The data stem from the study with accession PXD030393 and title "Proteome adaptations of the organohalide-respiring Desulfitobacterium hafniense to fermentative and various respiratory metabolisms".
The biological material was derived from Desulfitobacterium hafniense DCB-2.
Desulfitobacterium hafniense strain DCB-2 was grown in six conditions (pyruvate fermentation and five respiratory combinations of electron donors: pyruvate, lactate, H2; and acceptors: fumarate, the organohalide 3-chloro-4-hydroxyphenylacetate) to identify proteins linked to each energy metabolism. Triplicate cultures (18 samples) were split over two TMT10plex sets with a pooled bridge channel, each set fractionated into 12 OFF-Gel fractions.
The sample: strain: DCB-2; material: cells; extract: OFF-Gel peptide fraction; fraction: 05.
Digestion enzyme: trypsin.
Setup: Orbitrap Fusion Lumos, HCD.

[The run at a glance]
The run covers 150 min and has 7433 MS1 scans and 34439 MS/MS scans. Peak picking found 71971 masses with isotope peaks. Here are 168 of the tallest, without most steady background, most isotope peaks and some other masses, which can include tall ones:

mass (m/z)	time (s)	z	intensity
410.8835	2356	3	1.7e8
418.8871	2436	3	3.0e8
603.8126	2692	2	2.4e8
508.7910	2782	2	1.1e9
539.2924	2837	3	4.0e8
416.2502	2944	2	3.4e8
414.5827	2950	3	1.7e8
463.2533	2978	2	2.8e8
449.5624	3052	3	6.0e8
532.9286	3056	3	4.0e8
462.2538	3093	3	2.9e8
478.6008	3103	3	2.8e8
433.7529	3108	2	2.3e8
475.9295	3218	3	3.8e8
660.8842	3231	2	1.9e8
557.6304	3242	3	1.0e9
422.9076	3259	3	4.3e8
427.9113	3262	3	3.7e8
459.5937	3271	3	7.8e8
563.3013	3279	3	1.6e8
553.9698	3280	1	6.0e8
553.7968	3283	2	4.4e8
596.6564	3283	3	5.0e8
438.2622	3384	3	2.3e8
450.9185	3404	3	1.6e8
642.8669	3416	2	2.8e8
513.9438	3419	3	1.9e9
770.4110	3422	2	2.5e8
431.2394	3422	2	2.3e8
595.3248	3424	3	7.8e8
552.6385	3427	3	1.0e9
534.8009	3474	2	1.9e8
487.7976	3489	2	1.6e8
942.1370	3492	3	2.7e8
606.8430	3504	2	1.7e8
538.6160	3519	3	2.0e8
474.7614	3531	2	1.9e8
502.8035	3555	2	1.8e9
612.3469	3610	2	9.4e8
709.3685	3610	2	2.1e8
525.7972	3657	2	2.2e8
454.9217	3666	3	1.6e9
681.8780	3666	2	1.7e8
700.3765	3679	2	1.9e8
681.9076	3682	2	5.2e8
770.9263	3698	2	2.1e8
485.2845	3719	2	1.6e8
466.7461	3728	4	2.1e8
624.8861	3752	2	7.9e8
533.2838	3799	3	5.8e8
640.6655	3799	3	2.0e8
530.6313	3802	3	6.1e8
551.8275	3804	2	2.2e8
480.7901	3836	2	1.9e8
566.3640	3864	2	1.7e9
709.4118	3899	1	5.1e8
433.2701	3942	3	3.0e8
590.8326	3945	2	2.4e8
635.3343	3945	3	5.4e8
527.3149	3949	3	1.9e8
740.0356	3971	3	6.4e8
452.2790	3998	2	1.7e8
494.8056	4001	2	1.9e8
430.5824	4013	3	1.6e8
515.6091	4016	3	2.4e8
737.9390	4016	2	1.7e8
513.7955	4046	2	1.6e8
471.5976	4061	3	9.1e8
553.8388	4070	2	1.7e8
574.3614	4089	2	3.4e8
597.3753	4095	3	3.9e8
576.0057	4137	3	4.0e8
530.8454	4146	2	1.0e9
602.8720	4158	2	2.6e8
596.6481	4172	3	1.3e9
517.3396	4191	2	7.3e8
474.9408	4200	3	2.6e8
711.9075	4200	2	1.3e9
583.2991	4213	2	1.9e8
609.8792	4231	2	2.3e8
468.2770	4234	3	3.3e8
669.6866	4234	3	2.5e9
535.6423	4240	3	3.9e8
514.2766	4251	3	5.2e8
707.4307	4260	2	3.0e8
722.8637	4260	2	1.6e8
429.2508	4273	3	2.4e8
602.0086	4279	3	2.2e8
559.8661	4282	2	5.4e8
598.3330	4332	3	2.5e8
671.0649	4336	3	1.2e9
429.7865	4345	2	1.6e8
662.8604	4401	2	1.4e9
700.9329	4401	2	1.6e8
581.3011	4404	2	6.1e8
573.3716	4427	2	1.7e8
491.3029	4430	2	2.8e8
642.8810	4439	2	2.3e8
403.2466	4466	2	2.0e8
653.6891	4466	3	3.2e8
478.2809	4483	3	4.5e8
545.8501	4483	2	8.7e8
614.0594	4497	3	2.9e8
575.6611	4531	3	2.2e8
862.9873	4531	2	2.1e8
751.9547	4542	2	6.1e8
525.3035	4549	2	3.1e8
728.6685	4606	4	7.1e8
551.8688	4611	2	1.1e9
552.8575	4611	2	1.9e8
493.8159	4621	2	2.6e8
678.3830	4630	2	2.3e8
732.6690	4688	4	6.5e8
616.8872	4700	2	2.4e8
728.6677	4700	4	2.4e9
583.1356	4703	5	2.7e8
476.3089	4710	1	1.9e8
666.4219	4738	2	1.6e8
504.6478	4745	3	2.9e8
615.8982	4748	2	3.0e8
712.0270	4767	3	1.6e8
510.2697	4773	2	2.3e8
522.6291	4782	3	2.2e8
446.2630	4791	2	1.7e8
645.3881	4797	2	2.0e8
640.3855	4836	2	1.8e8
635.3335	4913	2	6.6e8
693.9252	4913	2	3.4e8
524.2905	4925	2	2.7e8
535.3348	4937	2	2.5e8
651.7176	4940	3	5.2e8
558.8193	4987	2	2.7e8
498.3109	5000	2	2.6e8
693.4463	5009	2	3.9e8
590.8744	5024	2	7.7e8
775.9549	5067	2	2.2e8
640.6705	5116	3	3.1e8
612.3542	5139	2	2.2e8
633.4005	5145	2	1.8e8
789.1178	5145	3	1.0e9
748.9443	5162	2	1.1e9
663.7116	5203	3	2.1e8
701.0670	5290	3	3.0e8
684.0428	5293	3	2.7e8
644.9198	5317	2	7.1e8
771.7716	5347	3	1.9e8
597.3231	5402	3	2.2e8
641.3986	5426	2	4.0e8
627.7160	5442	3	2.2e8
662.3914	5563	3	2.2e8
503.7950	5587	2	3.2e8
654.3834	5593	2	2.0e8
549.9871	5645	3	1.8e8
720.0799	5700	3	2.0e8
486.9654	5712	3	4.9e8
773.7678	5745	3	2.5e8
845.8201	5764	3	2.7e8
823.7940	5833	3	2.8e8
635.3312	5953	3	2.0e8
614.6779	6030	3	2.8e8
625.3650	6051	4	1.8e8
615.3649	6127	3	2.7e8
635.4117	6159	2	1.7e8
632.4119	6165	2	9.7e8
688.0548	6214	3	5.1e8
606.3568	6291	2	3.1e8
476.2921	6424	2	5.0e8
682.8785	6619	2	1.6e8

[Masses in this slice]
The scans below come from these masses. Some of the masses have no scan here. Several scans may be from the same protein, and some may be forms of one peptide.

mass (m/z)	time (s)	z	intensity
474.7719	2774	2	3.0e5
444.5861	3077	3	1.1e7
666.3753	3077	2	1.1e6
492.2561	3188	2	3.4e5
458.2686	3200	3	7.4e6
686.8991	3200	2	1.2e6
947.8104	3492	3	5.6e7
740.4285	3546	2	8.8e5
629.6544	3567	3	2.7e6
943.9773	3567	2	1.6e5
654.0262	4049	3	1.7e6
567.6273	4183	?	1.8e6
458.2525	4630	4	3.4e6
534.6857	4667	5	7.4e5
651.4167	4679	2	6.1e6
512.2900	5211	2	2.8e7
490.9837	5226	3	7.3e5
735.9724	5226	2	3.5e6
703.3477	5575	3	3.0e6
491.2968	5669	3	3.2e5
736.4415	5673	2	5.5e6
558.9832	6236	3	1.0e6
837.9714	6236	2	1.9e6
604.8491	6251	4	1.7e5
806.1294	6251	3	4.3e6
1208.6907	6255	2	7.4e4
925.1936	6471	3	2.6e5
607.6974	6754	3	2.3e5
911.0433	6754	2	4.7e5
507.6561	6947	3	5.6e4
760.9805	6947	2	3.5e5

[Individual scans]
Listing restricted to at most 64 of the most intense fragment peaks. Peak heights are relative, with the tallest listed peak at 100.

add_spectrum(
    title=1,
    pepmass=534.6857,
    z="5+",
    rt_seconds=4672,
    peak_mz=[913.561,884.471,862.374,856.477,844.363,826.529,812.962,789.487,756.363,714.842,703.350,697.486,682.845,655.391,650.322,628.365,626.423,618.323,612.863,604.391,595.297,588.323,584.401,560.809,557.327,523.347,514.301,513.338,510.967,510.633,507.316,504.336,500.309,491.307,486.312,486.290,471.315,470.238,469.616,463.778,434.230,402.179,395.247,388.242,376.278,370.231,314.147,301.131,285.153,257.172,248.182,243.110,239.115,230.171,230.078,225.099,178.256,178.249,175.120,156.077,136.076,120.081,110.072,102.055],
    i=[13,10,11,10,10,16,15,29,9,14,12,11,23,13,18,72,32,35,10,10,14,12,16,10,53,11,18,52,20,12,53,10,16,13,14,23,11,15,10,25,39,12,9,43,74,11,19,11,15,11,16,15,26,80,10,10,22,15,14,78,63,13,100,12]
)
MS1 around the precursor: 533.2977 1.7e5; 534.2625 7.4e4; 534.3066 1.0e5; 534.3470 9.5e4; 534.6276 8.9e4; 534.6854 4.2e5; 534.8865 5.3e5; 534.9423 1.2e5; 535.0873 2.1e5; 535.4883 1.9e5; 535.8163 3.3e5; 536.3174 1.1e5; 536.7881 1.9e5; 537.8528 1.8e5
Peaks accounted for: 376.278: y1 | 513.338: y2 | 257.172: y2(2+) | 626.423: y3 | 789.487: y4 | 395.247: y4(2+) | 463.778: y5(2+) | 514.301: y6(2+) | 434.230: b2 | 650.322: b7(2+) | 714.842: b8(2+) | 370.231: b2-CH4SO | 756.363: b9-H2O(2+) | 402.179: internal THY | 588.323: internal DK[TMT6plex]D | 703.350: internal DK[TMT6plex]DD | 102.055: immonium E | 110.072: immonium H | 136.076: immonium Y | 230.171: intact tag
Candidate sequences:
  [TMT6plex]-M[Oxidation]GYDK[TMT6plex]DDETLTHYLHK[TMT6plex] (99%)
From: Penicillin-binding protein 1A (Dhaf_0235, B8G0N4)

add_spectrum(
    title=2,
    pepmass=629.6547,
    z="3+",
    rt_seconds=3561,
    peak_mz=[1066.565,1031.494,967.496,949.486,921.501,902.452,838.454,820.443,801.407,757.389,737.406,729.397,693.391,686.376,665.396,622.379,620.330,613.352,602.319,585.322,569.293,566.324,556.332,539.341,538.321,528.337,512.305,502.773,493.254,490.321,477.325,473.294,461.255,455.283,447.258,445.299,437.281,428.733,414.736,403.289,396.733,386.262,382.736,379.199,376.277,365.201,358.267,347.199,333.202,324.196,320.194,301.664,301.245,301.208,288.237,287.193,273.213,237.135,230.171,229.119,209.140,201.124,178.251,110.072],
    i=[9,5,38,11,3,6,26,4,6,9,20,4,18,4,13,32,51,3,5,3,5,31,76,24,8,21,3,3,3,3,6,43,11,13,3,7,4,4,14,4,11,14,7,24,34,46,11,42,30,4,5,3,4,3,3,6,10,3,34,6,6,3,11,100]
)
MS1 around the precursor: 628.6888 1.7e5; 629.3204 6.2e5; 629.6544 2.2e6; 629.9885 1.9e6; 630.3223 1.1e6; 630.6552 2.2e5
Peaks accounted for: 376.277: y1 | 539.341: y2 | 686.376: y3 | 801.407: y4 | 902.452: y5 | 1031.494: y6 | 287.193: b1 | 386.262: b2 | 473.294: b3 | 620.330: b4 | 757.389: b5 | 379.199: b5(2+) | 428.733: b6(2+) | 493.254: b7(2+) | 622.379: y3-CH4SO | 737.406: y4-CH4SO | 1066.565: y7-CH4SO | 455.283: b3-H2O | 556.332: b4-CH4SO | 602.319: b4-H2O | 693.391: b5-CH4SO | 838.454: b6-H2O | 921.501: b7-CH4SO | 967.496: b7-H2O | 358.267: a2 | 445.299: a3 | 729.397: a5 | 201.124: internal VE-CO | 209.140: internal HV-CO | 229.119: internal VE | 237.135: internal HV | 110.072: immonium H | 230.171: intact tag
Candidate sequences:
  [TMT6plex]-GVSM[Oxidation]HVETDM[Oxidation]YK[TMT6plex] (99%)
From: Fumarate reductase/succinate dehydrogenase flavoprotein domain protein (Dhaf_1103, B8FZT9)

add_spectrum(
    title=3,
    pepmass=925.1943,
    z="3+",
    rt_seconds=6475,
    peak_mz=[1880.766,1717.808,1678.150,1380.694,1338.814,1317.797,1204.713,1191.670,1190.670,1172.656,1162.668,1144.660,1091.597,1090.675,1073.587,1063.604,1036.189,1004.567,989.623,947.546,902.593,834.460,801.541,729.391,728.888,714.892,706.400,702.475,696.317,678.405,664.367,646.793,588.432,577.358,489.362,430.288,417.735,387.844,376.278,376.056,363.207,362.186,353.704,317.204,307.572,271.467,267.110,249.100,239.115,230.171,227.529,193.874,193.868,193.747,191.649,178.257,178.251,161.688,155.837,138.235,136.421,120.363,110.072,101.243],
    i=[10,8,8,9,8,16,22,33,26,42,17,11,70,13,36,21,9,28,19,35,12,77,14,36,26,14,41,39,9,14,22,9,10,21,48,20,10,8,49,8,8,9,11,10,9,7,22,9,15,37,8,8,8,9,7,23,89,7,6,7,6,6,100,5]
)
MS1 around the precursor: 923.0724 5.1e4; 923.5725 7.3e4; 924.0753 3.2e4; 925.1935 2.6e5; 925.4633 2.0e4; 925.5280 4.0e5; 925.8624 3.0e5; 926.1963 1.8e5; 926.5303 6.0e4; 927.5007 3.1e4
Peaks accounted for: 376.278: y1 | 489.362: y2 | 588.432: y3 | 702.475: y4 | 801.541: y5 | 902.593: y6 | 989.623: y7 | 1090.675: y8 | 1204.713: y9 | 1317.797: y10 | 1172.656: y19(2+) | 317.204: b1 | 430.288: b2 | 577.358: b3 | 706.400: b4 | 834.460: b5 | 947.546: b6 | 1004.567: b7 | 1091.597: b8 | 1190.670: b9 | 664.367: b10(2+) | 728.888: b11(2+) | 1073.587: b8-H2O | 678.405: a4 | 1063.604: a8 | 1162.668: a9 | 239.115: internal HE-CO | 249.100: internal HE-H2O | 267.110: internal HE | 110.072: immonium H | 230.171: intact tag | 729.391: b11(2+) M+1 | 1191.670: b9 M+1
Candidate sequences:
  [TMT6plex]-SLFEQLGSVHELNTSTVNVLK[TMT6plex] (99%)
From: Ppx/GppA phosphatase (Dhaf_2105, B8FS03)

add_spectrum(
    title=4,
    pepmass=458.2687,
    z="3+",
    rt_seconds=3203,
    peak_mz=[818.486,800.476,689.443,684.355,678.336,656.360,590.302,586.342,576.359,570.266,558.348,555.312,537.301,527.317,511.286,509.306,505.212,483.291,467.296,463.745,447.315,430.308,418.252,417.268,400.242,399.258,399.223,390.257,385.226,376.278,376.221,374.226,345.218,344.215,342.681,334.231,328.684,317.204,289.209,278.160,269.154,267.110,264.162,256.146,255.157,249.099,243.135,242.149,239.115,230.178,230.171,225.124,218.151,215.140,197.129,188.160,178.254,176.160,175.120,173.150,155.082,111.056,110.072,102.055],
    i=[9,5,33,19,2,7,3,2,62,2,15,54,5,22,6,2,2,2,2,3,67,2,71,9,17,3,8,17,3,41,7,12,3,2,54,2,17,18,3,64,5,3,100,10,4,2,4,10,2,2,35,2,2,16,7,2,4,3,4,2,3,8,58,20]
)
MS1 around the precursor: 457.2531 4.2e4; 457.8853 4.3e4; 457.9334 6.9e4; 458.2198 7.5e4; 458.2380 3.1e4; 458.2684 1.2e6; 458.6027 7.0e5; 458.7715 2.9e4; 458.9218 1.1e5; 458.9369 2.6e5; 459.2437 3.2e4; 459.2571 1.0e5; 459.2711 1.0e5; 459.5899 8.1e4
Peaks accounted for: 376.278: y1 | 447.315: y2 | 576.359: y3 | 689.443: y4 | 818.486: y5 | 317.204: b1 | 418.252: b2 | 555.312: b3 | 278.160: b3(2+) | 684.355: b4 | 342.681: b4(2+) | 399.223: b5(2+) | 463.745: b6(2+) | 558.348: y3-H2O | 800.476: y5-H2O | 400.242: b2-H2O | 537.301: b3-H2O | 269.154: b3-H2O(2+) | 289.209: a1 | 390.257: a2 | 527.317: a3 | 656.360: a4 | 215.140: internal EL-CO | 225.124: internal EL-H2O | 239.115: internal TH | 243.135: internal EL | 249.099: internal HE-H2O | 267.110: internal HE | 102.055: immonium E | 110.072: immonium H | 230.171: intact tag
Candidate sequences:
  [TMT6plex]-STHELEAK[TMT6plex] (99%)
From: Ppx/GppA phosphatase (Dhaf_2105, B8FS03)

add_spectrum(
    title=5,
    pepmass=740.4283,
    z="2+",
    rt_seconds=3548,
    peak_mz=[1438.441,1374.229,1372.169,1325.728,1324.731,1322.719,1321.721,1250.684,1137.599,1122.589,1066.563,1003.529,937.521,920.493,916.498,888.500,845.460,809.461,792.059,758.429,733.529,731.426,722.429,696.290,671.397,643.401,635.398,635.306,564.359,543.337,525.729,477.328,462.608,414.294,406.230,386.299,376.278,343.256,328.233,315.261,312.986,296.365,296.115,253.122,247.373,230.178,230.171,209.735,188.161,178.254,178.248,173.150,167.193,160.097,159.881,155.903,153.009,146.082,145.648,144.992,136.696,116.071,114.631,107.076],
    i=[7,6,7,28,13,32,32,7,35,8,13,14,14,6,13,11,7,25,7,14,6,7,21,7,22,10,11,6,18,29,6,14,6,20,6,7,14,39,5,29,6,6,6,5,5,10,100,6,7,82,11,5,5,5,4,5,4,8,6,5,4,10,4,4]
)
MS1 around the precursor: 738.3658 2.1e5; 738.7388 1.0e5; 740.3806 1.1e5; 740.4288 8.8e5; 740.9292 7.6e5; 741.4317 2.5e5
Peaks accounted for: 376.278: y1 | 477.328: y2 | 564.359: y3 | 635.398: y4 | 722.429: y5 | 809.461: y6 | 937.521: y7 | 1066.563: y8 | 1137.599: y9 | 343.256: b1 | 414.294: b2 | 543.337: b3 | 671.397: b4 | 758.429: b5 | 845.460: b6 | 916.498: b7 | 1003.529: b8 | 920.493: y7-NH3 | 315.261: a1 | 386.299: a2 | 643.401: a4 | 888.500: a7 | 731.426: precursor-H2O(2+) | 230.171: intact tag
Candidate sequences:
  [TMT6plex]-LAEQSSASTK[TMT6plex] (99%)
From: Methyl-accepting chemotaxis sensory transducer with Cache sensor (DSY3380, Q24S23)

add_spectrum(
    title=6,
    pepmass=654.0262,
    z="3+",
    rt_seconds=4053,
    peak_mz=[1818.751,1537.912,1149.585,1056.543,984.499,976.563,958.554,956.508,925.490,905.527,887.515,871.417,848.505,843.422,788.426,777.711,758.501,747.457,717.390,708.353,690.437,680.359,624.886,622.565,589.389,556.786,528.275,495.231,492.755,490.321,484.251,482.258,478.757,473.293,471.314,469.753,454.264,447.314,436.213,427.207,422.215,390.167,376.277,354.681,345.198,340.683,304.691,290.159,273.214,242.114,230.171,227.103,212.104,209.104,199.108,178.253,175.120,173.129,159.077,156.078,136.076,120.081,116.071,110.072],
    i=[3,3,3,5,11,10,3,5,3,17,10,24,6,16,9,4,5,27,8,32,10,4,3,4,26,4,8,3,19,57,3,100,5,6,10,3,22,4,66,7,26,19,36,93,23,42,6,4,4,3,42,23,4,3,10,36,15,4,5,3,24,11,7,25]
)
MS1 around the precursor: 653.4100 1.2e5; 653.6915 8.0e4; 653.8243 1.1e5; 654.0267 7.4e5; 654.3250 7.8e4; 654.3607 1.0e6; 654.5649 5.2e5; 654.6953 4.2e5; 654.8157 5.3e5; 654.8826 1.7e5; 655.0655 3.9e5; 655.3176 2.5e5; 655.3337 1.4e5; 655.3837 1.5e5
Peaks accounted for: 376.277: y1 | 490.321: y2 | 589.389: y3 | 690.437: y4 | 747.457: y5 | 848.505: y6 | 905.527: y7 | 976.563: y8 | 345.198: b1 | 482.258: b2 | 290.159: b3(2+) | 708.353: b4 | 354.681: b4(2+) | 871.417: b5 | 436.213: b5(2+) | 984.499: b6 | 492.755: b6(2+) | 528.275: b7(2+) | 556.786: b8(2+) | 473.293: y2-NH3 | 887.515: y7-H2O | 958.554: y8-H2O | 427.207: b5-H2O(2+) | 454.264: a2 | 680.359: a4 | 843.422: a5 | 956.508: a6 | 159.077: internal GT | 199.108: internal PE-CO | 227.103: internal PE | 390.167: internal PEY | 110.072: immonium H | 136.076: immonium Y | 230.171: intact tag
Candidate sequences:
  [TMT6plex]-DHPEYLAGTGTVNK[TMT6plex] (99%)
From: Penicillin-binding protein 1A (Dhaf_0235, B8G0N4)

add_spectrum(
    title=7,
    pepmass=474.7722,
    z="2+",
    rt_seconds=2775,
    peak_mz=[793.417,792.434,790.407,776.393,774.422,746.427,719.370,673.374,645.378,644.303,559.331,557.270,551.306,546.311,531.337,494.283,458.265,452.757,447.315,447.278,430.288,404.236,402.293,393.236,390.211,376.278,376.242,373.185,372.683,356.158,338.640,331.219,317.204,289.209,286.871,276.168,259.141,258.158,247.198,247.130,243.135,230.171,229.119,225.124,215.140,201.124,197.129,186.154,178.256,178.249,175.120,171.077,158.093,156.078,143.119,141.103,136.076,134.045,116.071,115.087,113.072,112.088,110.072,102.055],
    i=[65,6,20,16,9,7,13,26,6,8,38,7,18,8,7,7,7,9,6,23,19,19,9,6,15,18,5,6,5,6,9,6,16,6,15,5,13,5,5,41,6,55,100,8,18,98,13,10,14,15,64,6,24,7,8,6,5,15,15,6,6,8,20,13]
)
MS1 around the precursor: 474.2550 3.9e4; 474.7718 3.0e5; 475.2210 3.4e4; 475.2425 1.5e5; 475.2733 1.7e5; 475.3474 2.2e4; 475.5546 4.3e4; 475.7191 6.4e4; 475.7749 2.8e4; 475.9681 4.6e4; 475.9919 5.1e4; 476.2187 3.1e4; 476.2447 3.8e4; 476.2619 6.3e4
Peaks accounted for: -
Candidate sequences: none found

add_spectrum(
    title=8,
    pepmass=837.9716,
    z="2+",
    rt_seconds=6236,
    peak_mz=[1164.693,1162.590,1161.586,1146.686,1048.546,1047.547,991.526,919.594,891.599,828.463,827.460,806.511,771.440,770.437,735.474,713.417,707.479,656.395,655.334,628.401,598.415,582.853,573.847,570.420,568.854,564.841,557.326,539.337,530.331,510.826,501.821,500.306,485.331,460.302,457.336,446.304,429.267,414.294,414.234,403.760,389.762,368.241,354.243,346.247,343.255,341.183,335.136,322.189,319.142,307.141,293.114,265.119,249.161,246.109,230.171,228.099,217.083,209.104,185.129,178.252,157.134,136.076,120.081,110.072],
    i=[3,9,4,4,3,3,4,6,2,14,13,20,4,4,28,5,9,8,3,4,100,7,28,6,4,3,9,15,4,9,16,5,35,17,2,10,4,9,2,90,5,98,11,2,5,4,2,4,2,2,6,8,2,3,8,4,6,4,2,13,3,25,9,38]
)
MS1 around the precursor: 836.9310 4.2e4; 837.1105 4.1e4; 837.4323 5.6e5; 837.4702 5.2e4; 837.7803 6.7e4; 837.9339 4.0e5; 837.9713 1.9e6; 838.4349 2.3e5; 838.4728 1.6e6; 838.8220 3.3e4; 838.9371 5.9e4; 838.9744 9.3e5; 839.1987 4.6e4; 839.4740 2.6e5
Peaks accounted for: 343.255: b1 | 414.294: b2 | 485.331: b3 | 598.415: b4 | 735.474: b5 | 806.511: b6 | 919.594: b7 | 460.302: b7(2+) | 510.826: b8(2+) | 539.337: b9(2+) | 1164.693: b10 | 582.853: b10(2+) | 217.083: y2-H2O | 501.821: b8-H2O(2+) | 530.331: b9-H2O(2+) | 1146.686: b10-H2O | 573.847: b10-H2O(2+) | 457.336: a3 | 570.420: a4 | 707.479: a5 | 891.599: a7 | 157.134: internal AL-CO | 185.129: internal AL | 209.104: internal HA | 228.099: internal TGS-H2O | 246.109: internal TGS | 265.119: internal YE-CO | 293.114: internal YE | 322.189: internal ALH | 110.072: immonium H | 136.076: immonium Y | 230.171: intact tag
Candidate sequences:
  [TMT6plex]-LAALHAITGSIYES (99%)
From: Fumarate reductase/succinate dehydrogenase flavoprotein domain protein (Dhaf_1103, B8FZT9)

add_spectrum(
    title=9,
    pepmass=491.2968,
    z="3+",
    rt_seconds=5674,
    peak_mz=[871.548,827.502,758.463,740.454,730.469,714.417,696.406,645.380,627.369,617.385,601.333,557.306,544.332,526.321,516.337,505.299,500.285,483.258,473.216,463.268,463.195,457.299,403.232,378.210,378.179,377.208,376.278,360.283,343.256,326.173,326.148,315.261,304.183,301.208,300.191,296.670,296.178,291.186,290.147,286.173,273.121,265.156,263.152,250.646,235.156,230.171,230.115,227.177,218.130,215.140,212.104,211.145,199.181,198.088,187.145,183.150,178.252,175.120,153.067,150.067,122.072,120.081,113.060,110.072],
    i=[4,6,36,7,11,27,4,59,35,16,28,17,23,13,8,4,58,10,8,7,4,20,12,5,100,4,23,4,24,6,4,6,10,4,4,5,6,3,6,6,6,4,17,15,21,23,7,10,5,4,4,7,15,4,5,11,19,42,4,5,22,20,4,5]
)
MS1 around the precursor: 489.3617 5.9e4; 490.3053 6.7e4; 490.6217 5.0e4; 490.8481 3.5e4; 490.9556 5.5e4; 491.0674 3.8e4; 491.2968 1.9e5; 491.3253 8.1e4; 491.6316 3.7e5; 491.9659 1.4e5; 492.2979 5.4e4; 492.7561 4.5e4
Peaks accounted for: 175.120: y1 | 290.147: y2 | 403.232: y3 | 500.285: y4 | 250.646: y4(2+) | 601.333: y5 | 714.417: y6 | 827.502: y7 | 343.256: b1 | 457.299: b2 | 544.332: b3 | 645.380: b4 | 758.463: b5 | 871.548: b6 | 273.121: y2-NH3 | 483.258: y4-NH3 | 696.406: y6-H2O | 526.321: b3-H2O | 627.369: b4-H2O | 740.454: b5-H2O | 315.261: a1 | 516.337: a3 | 617.385: a4 | 730.469: a5 | 183.150: internal PL-CO | 187.145: internal TL-CO | 199.181: internal LI-CO | 211.145: internal PL | 215.140: internal TL | 227.177: internal LI | 326.173: internal PLD | 230.171: intact tag
Candidate sequences:
  [TMT6plex]-LNSTLITPLDR (99%)
From: Phosphate transport regulator (Dhaf_4359, B8FVG2)

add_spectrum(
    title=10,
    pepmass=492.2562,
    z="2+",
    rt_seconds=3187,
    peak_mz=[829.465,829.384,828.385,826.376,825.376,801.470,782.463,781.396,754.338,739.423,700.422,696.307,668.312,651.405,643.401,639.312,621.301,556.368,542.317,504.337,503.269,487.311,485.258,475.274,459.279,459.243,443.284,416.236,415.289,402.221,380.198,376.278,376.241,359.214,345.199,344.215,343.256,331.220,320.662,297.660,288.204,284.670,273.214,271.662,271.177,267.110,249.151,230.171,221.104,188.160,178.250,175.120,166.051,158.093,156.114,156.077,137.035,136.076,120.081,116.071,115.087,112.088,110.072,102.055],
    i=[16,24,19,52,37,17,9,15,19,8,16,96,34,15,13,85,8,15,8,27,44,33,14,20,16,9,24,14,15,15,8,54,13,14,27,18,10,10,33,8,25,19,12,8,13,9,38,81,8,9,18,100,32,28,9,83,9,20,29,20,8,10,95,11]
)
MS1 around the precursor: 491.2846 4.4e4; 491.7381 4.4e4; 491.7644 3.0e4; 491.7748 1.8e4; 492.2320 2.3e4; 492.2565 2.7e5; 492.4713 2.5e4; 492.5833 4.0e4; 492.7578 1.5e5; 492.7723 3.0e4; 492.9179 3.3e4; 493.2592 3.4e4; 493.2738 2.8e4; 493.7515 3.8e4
Peaks accounted for: -
Candidate sequences: none found

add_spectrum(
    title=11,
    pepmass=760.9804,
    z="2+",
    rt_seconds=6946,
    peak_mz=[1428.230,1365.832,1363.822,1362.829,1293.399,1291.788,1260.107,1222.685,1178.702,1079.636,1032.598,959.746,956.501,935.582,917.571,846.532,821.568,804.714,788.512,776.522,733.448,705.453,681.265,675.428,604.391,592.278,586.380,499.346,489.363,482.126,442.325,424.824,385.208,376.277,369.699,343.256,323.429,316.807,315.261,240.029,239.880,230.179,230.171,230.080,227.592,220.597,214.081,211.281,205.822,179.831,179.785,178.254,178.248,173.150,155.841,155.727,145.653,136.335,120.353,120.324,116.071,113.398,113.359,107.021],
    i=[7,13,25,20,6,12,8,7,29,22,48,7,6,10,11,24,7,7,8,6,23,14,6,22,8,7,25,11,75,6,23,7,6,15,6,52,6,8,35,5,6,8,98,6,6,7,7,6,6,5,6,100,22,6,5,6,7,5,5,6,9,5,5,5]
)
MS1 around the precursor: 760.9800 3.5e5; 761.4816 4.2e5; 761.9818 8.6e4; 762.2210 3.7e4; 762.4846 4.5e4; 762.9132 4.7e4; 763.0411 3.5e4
Peaks accounted for: 376.277: y1 | 489.363: y2 | 604.391: y3 | 675.428: y4 | 788.512: y5 | 935.582: y6 | 1079.636: y8 | 1178.702: y9 | 343.256: b1 | 442.325: b2 | 499.346: b3 | 586.380: b4 | 733.448: b5 | 846.532: b6 | 917.571: b7 | 1032.598: b8 | 315.261: a1 | 705.453: a5 | 230.171: intact tag
Candidate sequences:
  [TMT6plex]-IVGSFIADLK[TMT6plex] (99%)
From: Penicillin-binding protein 1A (Dhaf_0235, B8G0N4)

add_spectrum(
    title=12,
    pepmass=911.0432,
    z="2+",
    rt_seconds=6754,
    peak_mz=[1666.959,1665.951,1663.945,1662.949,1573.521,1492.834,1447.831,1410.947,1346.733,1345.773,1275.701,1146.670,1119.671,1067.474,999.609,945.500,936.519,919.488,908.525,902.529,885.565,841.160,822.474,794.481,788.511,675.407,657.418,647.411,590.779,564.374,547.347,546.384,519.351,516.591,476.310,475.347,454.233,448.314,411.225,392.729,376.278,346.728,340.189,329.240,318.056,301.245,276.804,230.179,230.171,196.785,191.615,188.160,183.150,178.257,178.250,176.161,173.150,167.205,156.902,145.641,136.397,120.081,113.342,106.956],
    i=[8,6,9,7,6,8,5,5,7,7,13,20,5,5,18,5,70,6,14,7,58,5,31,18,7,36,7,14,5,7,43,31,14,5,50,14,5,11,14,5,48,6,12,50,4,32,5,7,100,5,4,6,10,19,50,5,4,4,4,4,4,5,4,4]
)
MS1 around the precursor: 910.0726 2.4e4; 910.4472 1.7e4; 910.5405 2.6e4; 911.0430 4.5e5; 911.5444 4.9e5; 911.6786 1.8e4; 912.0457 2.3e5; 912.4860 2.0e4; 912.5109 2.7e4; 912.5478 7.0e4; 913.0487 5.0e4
Peaks accounted for: 376.278: y1 | 475.347: y2 | 546.384: y3 | 788.511: y5 | 885.565: y6 | 999.609: y7 | 1345.773: y10 | 1492.834: y11 | 329.240: b1 | 476.310: b2 | 547.347: b3 | 675.407: b4 | 822.474: b5 | 936.519: b6 | 1275.701: b9 | 1346.733: b10 | 657.418: y4-H2O | 919.488: b6-NH3 | 301.245: a1 | 448.314: a2 | 519.351: a3 | 647.411: a4 | 794.481: a5 | 908.525: a6 | 902.529: precursor-NH3(2+) | 340.189: internal PIE | 411.225: internal PIEA | 454.233: internal NPIE | 120.081: immonium F | 230.171: intact tag
Candidate sequences:
  [TMT6plex]-VFAQFNPIEAVK[TMT6plex] (99%)
From: Methyl-accepting chemotaxis sensory transducer with Cache sensor (DSY3380, Q24S23)

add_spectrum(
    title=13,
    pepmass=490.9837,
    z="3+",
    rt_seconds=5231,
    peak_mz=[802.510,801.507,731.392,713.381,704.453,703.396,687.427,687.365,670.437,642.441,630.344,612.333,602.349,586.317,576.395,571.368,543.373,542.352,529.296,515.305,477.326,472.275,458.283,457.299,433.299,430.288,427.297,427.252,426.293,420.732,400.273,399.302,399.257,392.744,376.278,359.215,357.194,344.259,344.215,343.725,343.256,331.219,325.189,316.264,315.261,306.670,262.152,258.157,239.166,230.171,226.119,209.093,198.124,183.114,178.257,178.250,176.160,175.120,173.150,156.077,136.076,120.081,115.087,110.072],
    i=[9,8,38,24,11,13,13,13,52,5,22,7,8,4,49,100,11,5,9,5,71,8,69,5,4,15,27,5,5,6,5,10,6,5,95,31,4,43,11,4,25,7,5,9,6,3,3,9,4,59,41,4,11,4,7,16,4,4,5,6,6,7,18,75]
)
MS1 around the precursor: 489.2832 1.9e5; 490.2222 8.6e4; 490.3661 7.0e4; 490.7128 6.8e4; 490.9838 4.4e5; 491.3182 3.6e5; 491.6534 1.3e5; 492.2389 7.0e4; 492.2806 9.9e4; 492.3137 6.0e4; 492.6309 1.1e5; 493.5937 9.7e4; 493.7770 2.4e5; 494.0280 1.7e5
Peaks accounted for: 376.278: y1 | 477.326: y2 | 239.166: y2(2+) | 576.395: y3 | 704.453: y4 | 801.507: y5 | 359.215: b1 | 458.283: b2 | 571.368: b3 | 670.437: b4 | 687.427: y4-NH3 | 343.725: y4-H2O(2+) | 344.215: y4-NH3(2+) | 392.744: y5-NH3(2+) | 331.219: a1 | 430.288: a2 | 543.373: a3 | 642.441: a4 | 198.124: internal PQ-CO | 226.119: internal PQ | 325.189: internal VPQ | 230.171: intact tag
Candidate sequences:
  [TMT6plex]-EVLVPQVTK[TMT6plex] (99%)
From: Penicillin-binding protein 1A (Dhaf_0235, B8G0N4)

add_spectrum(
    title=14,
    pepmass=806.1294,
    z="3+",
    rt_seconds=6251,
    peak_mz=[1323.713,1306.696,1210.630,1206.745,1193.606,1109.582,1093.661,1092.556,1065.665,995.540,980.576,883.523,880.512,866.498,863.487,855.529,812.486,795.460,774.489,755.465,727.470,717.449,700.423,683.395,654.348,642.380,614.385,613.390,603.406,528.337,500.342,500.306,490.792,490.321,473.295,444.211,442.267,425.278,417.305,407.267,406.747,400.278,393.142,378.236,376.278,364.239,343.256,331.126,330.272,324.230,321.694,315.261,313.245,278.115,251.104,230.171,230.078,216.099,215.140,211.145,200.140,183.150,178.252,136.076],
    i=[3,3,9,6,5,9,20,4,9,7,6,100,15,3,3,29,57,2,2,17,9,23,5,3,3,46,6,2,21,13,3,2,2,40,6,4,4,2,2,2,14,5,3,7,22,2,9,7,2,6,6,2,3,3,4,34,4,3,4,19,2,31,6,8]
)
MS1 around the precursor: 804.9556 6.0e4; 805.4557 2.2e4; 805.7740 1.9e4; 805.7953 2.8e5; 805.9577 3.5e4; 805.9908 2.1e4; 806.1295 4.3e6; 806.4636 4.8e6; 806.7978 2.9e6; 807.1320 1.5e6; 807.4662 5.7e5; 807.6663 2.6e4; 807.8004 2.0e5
Peaks accounted for: 376.278: y1 | 490.321: y2 | 603.406: y3 | 717.449: y4 | 880.512: y5 | 995.540: y6 | 1109.582: y7 | 1210.630: y8 | 1323.713: y9 | 343.256: b1 | 400.278: b2 | 528.337: b3 | 642.380: b4 | 755.465: b5 | 812.486: b6 | 883.523: b7 | 980.576: b8 | 1093.661: b9 | 1206.745: b10 | 473.295: y2-NH3 | 700.423: y4-NH3 | 863.487: y5-NH3 | 1092.556: y7-NH3 | 1193.606: y8-NH3 | 1306.696: y9-NH3 | 795.460: b6-NH3 | 866.498: b7-NH3 | 315.261: a1 | 500.342: a3 | 614.385: a4 | 727.470: a5 | 855.529: a7 | 1065.665: a9 | 183.150: internal PI-CO | 211.145: internal PI | 215.140: internal LT | 216.099: internal TN | 230.078: internal ND | 278.115: internal YN | 324.230: internal PIL | 331.126: internal TND | 393.142: internal NDY | 425.278: internal PILT | 442.267: internal ILTN | 444.211: internal LTND | 654.348: internal PILTND | 136.076: immonium Y | 230.171: intact tag
Candidate sequences:
  [TMT6plex]-LGQNLGAPILTNDYNLNK[TMT6plex] (99%)
From: PilT protein domain protein (Dhaf_0393, B8G1T7)

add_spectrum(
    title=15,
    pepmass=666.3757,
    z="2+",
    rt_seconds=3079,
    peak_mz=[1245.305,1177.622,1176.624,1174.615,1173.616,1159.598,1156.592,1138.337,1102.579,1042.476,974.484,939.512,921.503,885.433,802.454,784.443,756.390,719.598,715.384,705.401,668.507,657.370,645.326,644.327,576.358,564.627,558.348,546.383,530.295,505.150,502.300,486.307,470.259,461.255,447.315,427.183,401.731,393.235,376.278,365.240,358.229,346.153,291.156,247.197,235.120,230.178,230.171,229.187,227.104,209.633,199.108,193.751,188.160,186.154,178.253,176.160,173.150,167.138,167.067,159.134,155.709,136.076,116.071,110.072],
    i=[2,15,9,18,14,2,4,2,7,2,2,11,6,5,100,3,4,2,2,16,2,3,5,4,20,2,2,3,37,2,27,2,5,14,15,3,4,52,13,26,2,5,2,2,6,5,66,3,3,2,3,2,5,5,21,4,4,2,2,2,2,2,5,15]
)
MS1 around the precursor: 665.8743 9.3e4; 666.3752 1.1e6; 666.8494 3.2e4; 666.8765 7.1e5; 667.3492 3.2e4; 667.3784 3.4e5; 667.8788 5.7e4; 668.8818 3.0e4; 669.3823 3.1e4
Peaks accounted for: 376.278: y1 | 447.315: y2 | 576.358: y3 | 705.401: y4 | 802.454: y5 | 401.731: y5(2+) | 939.512: y6 | 470.259: y6(2+) | 393.235: b1 | 530.295: b2 | 756.390: b4 | 885.433: b5 | 558.348: y3-H2O | 784.443: y5-H2O | 921.503: y6-H2O | 461.255: y6-H2O(2+) | 365.240: a1 | 502.300: a2 | 657.370: precursor-H2O(2+) | 199.108: internal PE-CO | 227.104: internal PE | 235.120: internal HP | 427.183: internal PEEA | 110.072: immonium H | 136.076: immonium Y | 230.171: intact tag
Candidate sequences:
  [TMT6plex]-YHPEEAK[TMT6plex] (99%)
From: Penicillin-binding protein 1A (Dhaf_0235, B8G0N4)

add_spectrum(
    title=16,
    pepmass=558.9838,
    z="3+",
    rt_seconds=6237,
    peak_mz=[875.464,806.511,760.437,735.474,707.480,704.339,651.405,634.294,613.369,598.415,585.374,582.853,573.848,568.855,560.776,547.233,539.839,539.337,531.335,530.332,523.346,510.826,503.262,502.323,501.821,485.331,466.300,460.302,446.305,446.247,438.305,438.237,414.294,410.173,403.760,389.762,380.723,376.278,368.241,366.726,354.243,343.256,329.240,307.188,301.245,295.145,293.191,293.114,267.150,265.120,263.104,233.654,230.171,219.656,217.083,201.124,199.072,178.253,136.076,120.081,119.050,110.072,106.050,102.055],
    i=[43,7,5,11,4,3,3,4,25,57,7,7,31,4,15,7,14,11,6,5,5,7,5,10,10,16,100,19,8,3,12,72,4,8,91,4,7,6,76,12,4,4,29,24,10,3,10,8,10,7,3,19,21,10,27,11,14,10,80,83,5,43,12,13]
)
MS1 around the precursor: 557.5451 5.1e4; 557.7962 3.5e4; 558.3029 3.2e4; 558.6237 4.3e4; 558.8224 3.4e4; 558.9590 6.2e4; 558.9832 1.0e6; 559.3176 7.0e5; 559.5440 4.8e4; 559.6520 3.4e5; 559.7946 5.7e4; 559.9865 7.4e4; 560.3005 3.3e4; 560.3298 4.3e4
Same neutral mass as scan 8, in a different charge state and at about the same time. The peaks in common include scan 8's b3, b4, b5, b6, b7(2+), b8(2+), b9(2+) and b10(2+).
Peaks accounted for: 106.050: y1 | 343.256: b1 | 414.294: b2 | 485.331: b3 | 598.415: b4 | 735.474: b5 | 368.241: b5(2+) | 806.511: b6 | 403.760: b6(2+) | 460.302: b7(2+) | 510.826: b8(2+) | 539.337: b9(2+) | 582.853: b10(2+) | 217.083: y2-H2O | 501.821: b8-H2O(2+) | 530.332: b9-H2O(2+) | 573.848: b10-H2O(2+) | 707.480: a5 | 201.124: internal SI | 265.120: internal YE-CO | 293.114: internal YE | 102.055: immonium E | 110.072: immonium H | 136.076: immonium Y | 230.171: intact tag | 502.323: b8-H2O(2+) M+1 | 539.839: b9(2+) M+1
Candidate sequences:
  [TMT6plex]-LAALHAITGSIYES (99%)
From: Fumarate reductase/succinate dehydrogenase flavoprotein domain protein (Dhaf_1103, B8FZT9)

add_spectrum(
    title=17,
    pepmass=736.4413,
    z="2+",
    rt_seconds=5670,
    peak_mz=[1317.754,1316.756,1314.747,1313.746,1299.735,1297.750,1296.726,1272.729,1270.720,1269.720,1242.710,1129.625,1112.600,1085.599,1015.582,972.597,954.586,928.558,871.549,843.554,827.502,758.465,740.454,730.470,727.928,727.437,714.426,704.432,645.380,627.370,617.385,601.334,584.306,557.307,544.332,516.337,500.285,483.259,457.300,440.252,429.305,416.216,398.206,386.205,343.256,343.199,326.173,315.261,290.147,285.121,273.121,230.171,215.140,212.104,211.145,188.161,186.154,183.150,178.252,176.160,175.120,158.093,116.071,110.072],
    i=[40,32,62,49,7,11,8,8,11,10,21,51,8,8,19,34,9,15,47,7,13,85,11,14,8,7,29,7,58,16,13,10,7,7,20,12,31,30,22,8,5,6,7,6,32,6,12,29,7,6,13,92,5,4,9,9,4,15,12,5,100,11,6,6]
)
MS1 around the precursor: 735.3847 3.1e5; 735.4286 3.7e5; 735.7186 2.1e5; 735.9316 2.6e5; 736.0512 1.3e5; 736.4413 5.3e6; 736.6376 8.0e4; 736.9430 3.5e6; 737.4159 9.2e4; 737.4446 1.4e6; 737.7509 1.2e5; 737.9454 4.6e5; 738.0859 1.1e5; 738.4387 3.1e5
Same neutral mass as scan 9, at another charge and at about the same time. Recurring here: scan 9's b4, b5, b6, y1, y2, y4, y5 and y7.
Peaks accounted for: 175.120: y1 | 290.147: y2 | 500.285: y4 | 601.334: y5 | 827.502: y7 | 928.558: y8 | 1015.582: y9 | 1129.625: y10 | 343.256: b1 | 457.300: b2 | 544.332: b3 | 645.380: b4 | 758.465: b5 | 871.549: b6 | 972.597: b7 | 158.093: y1-NH3 | 273.121: y2-NH3 | 386.205: y3-NH3 | 483.259: y4-NH3 | 584.306: y5-NH3 | 1112.600: y10-NH3 | 627.370: b4-H2O | 740.454: b5-H2O | 954.586: b7-H2O | 315.261: a1 | 429.305: a2 | 516.337: a3 | 617.385: a4 | 730.470: a5 | 843.554: a6 | 727.437: precursor-H2O(2+) | 727.928: precursor-NH3(2+) | 183.150: internal PL-CO | 211.145: internal PL | 215.140: internal TL | 326.173: internal PLD | 416.216: internal NSTL | 230.171: intact tag
Candidate sequences:
  [TMT6plex]-LNSTLITPLDR (99%)
From: Phosphate transport regulator (Dhaf_4359, B8FVG2)

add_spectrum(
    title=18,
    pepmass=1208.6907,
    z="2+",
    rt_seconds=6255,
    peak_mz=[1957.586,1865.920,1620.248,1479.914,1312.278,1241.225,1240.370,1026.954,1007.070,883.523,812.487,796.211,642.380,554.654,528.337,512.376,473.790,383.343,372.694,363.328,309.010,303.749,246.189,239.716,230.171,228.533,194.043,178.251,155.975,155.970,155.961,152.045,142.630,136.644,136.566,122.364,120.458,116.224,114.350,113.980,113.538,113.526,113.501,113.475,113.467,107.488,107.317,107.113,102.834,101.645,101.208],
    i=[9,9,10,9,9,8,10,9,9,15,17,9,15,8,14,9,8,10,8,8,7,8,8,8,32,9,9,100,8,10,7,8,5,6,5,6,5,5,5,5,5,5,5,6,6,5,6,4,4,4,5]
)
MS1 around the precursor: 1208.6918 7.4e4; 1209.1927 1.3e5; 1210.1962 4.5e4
The same neutral mass as scan 14, at another charge and at about the same time. Recurring here: that scan's b3, b4, b6 and b7.
Peaks accounted for: 528.337: b3 | 642.380: b4 | 812.487: b6 | 883.523: b7 | 230.171: intact tag
Candidate sequences:
  [TMT6plex]-LGQNLGAPILTNDYNLNK[TMT6plex] (60%)
From: PilT protein domain protein (Dhaf_0393, B8G1T7), if the peptide is right

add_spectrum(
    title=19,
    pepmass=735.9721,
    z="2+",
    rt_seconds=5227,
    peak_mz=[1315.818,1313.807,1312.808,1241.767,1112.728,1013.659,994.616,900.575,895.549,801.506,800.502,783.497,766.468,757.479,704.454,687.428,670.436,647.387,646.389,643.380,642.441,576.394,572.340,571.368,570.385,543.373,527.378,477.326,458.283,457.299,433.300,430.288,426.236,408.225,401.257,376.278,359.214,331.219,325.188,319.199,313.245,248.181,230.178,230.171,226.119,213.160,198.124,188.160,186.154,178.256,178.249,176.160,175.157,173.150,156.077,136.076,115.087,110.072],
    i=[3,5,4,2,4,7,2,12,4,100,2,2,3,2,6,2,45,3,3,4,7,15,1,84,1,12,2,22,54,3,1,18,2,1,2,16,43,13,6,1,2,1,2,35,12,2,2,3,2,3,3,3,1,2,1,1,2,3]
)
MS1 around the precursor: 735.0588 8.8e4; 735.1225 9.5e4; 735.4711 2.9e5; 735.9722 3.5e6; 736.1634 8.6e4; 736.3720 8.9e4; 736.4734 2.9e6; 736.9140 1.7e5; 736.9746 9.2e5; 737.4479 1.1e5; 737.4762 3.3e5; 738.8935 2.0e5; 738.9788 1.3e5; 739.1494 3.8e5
The same neutral mass as scan 13, in a different charge state and at about the same time. Shared peaks include scan 13's b2, b3, b4, y1, y2, y3, y4 and y5.
Peaks accounted for: 376.278: y1 | 477.326: y2 | 576.394: y3 | 704.454: y4 | 801.506: y5 | 401.257: y5(2+) | 900.575: y6 | 1013.659: y7 | 1112.728: y8 | 359.214: b1 | 458.283: b2 | 571.368: b3 | 670.436: b4 | 895.549: b6 | 994.616: b7 | 687.428: y4-NH3 | 783.497: y5-H2O | 331.219: a1 | 430.288: a2 | 543.373: a3 | 642.441: a4 | 198.124: internal PQ-CO | 213.160: internal VL | 226.119: internal PQ | 325.188: internal VPQ | 426.236: internal PQVT | 230.171: intact tag
Candidate sequences:
  [TMT6plex]-EVLVPQVTK[TMT6plex] (99%)
From: Penicillin-binding protein 1A (Dhaf_0235, B8G0N4)

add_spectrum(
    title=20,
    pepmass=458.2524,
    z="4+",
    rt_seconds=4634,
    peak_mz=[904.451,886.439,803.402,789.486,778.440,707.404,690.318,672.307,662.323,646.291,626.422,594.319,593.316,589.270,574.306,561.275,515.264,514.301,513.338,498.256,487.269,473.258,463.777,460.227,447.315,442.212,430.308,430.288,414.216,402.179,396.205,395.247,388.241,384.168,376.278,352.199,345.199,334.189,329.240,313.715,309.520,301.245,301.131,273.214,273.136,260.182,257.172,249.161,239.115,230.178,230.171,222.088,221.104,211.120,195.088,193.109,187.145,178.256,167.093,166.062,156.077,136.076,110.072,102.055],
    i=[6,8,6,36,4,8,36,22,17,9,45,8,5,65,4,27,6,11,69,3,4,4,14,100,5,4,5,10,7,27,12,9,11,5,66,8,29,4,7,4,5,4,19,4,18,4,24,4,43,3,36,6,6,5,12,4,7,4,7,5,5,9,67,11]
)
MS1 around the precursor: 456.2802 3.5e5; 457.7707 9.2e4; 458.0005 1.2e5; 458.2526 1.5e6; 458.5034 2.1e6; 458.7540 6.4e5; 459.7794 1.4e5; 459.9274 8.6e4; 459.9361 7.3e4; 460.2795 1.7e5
Against scan 1, this peptide measures about 839.41 Da lighter. Recurring here: scan 1's y1, y2, y2(2+), y3, y4, y4(2+), y5(2+) and y6(2+).
Peaks accounted for: 376.278: y1 | 513.338: y2 | 257.172: y2(2+) | 626.422: y3 | 313.715: y3(2+) | 789.486: y4 | 395.247: y4(2+) | 463.777: y5(2+) | 309.520: y5(3+) | 514.301: y6(2+) | 345.199: b1 | 460.227: b2 | 589.270: b3 | 690.318: b4 | 803.402: b5 | 904.451: b6 | 442.212: b2-H2O | 672.307: b4-H2O | 886.439: b6-H2O | 561.275: a3 | 662.323: a4 | 211.120: internal TH-CO | 221.104: internal TH-H2O | 239.115: internal TH | 273.136: internal HY-CO | 301.131: internal HY | 334.189: internal LTH-H2O | 352.199: internal LTH | 384.168: internal THY-H2O | 402.179: internal THY | 414.216: internal HYL | 515.264: internal LTHY | 102.055: immonium E | 110.072: immonium H | 136.076: immonium Y | 230.171: intact tag
Candidate sequences:
  [TMT6plex]-DDETLTHYLHK[TMT6plex] (99%)
From: Penicillin-binding protein 1A (Dhaf_0235, B8G0N4)

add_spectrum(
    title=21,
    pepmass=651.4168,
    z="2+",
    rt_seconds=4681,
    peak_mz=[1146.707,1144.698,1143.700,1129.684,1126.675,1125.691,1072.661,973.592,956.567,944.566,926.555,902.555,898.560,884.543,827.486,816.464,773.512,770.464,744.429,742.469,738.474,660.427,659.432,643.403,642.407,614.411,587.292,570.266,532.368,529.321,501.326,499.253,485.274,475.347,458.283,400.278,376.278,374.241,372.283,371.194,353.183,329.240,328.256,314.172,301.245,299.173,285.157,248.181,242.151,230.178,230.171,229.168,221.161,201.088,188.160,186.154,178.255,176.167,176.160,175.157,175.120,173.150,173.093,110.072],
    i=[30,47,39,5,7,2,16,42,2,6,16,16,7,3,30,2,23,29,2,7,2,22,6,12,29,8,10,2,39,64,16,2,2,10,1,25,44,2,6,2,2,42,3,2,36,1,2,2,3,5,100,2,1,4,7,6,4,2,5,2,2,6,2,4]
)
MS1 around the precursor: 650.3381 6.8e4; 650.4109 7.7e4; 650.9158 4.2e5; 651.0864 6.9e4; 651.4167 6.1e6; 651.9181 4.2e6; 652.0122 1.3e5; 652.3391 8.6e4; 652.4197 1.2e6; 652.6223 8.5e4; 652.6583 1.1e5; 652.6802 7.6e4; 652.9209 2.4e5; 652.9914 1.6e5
Peaks accounted for: 376.278: y1 | 475.347: y2 | 532.368: y3 | 660.427: y4 | 773.512: y5 | 902.555: y6 | 973.592: y7 | 329.240: b1 | 400.278: b2 | 529.321: b3 | 642.407: b4 | 770.464: b5 | 827.486: b6 | 926.555: b7 | 643.403: y4-NH3 | 884.543: y6-H2O | 956.567: y7-NH3 | 301.245: a1 | 372.283: a2 | 501.326: a3 | 614.411: a4 | 742.469: a5 | 898.560: a7 | 173.093: internal AE-CO | 201.088: internal AE | 242.151: internal LQ | 285.157: internal QGV | 299.173: internal LQG | 314.172: internal AEL | 353.183: internal ELQ-H2O | 371.194: internal ELQ | 230.171: intact tag
Candidate sequences:
  [TMT6plex]-VAELQGVK[TMT6plex] (99%)
From: PilT protein domain protein (Dhaf_0393, B8G1T7)

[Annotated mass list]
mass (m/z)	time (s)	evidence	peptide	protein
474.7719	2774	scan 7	unlabelled	-
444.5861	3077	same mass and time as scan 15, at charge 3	[TMT6plex]-YHPEEAK[TMT6plex]	Penicillin-binding protein 1A (B8G0N4)
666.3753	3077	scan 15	[TMT6plex]-YHPEEAK[TMT6plex]	Penicillin-binding protein 1A (B8G0N4)
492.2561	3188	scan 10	unlabelled	-
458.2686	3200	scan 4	[TMT6plex]-STHELEAK[TMT6plex]	Ppx/GppA phosphatase (B8FS03)
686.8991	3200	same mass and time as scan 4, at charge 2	[TMT6plex]-STHELEAK[TMT6plex]	Ppx/GppA phosphatase (B8FS03)
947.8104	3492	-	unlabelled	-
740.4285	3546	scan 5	[TMT6plex]-LAEQSSASTK[TMT6plex]	Methyl-accepting chemotaxis sensory transducer with Cache sensor (Q24S23)
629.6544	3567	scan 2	[TMT6plex]-GVSM[Oxidation]HVETDM[Oxidation]YK[TMT6plex]	Fumarate reductase/succinate dehydrogenase flavoprotein domain protein (B8FZT9)
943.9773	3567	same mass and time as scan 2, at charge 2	[TMT6plex]-GVSM[Oxidation]HVETDM[Oxidation]YK[TMT6plex]	Fumarate reductase/succinate dehydrogenase flavoprotein domain protein (B8FZT9)
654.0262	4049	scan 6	[TMT6plex]-DHPEYLAGTGTVNK[TMT6plex]	Penicillin-binding protein 1A (B8G0N4)
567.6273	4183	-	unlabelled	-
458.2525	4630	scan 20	[TMT6plex]-DDETLTHYLHK[TMT6plex]	Penicillin-binding protein 1A (B8G0N4)
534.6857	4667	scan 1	[TMT6plex]-M[Oxidation]GYDK[TMT6plex]DDETLTHYLHK[TMT6plex]	Penicillin-binding protein 1A (B8G0N4)
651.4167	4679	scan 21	[TMT6plex]-VAELQGVK[TMT6plex]	PilT protein domain protein (B8G1T7)
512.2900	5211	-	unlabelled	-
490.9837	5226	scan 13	[TMT6plex]-EVLVPQVTK[TMT6plex]	Penicillin-binding protein 1A (B8G0N4)
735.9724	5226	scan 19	[TMT6plex]-EVLVPQVTK[TMT6plex]	Penicillin-binding protein 1A (B8G0N4)
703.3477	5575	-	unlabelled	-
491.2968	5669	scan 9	[TMT6plex]-LNSTLITPLDR	Phosphate transport regulator (B8FVG2)
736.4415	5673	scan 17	[TMT6plex]-LNSTLITPLDR	Phosphate transport regulator (B8FVG2)
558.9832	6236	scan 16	[TMT6plex]-LAALHAITGSIYES	Fumarate reductase/succinate dehydrogenase flavoprotein domain protein (B8FZT9)
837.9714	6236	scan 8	[TMT6plex]-LAALHAITGSIYES	Fumarate reductase/succinate dehydrogenase flavoprotein domain protein (B8FZT9)
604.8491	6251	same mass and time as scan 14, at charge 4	[TMT6plex]-LGQNLGAPILTNDYNLNK[TMT6plex]	PilT protein domain protein (B8G1T7)
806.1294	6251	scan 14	[TMT6plex]-LGQNLGAPILTNDYNLNK[TMT6plex]	PilT protein domain protein (B8G1T7)
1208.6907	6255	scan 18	[TMT6plex]-LGQNLGAPILTNDYNLNK[TMT6plex] (uncertain)	PilT protein domain protein (B8G1T7), if the peptide is right
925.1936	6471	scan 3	[TMT6plex]-SLFEQLGSVHELNTSTVNVLK[TMT6plex]	Ppx/GppA phosphatase (B8FS03)
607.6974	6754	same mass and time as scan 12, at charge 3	[TMT6plex]-VFAQFNPIEAVK[TMT6plex]	Methyl-accepting chemotaxis sensory transducer with Cache sensor (Q24S23)
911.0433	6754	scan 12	[TMT6plex]-VFAQFNPIEAVK[TMT6plex]	Methyl-accepting chemotaxis sensory transducer with Cache sensor (Q24S23)
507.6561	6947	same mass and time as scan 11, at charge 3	[TMT6plex]-IVGSFIADLK[TMT6plex]	Penicillin-binding protein 1A (B8G0N4)
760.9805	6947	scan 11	[TMT6plex]-IVGSFIADLK[TMT6plex]	Penicillin-binding protein 1A (B8G0N4)

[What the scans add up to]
- Scans 1, 6, 11, 13, 15, 19 and 20: 6 peptides of Penicillin-binding protein 1A (Dhaf_0235, B8G0N4). These scans cover residues 120-129, 234-240, 537-545, 618-633 and 715-728 of its 880 residues.
- Scans 2, 8 and 16: 2 peptides of Fumarate reductase/succinate dehydrogenase flavoprotein domain protein (Dhaf_1103, B8FZT9). These scans cover residues 184-195 and 585-598 of its 598 residues.
- Scans 3 and 4: 2 peptides of Ppx/GppA phosphatase (Dhaf_2105, B8FS03). These scans cover residues 338-358 and 470-477 of its 497 residues.
- Scans 5 and 12: 2 peptides of Methyl-accepting chemotaxis sensory transducer with Cache sensor (DSY3380, Q24S23). These scans cover residues 205-216 and 523-532 of its 662 residues.
- Scans 14 and 21: 2 peptides of PilT protein domain protein (Dhaf_0393, B8G1T7). These scans cover residues 264-289 of its 388 residues. Scan 18 may belong here too.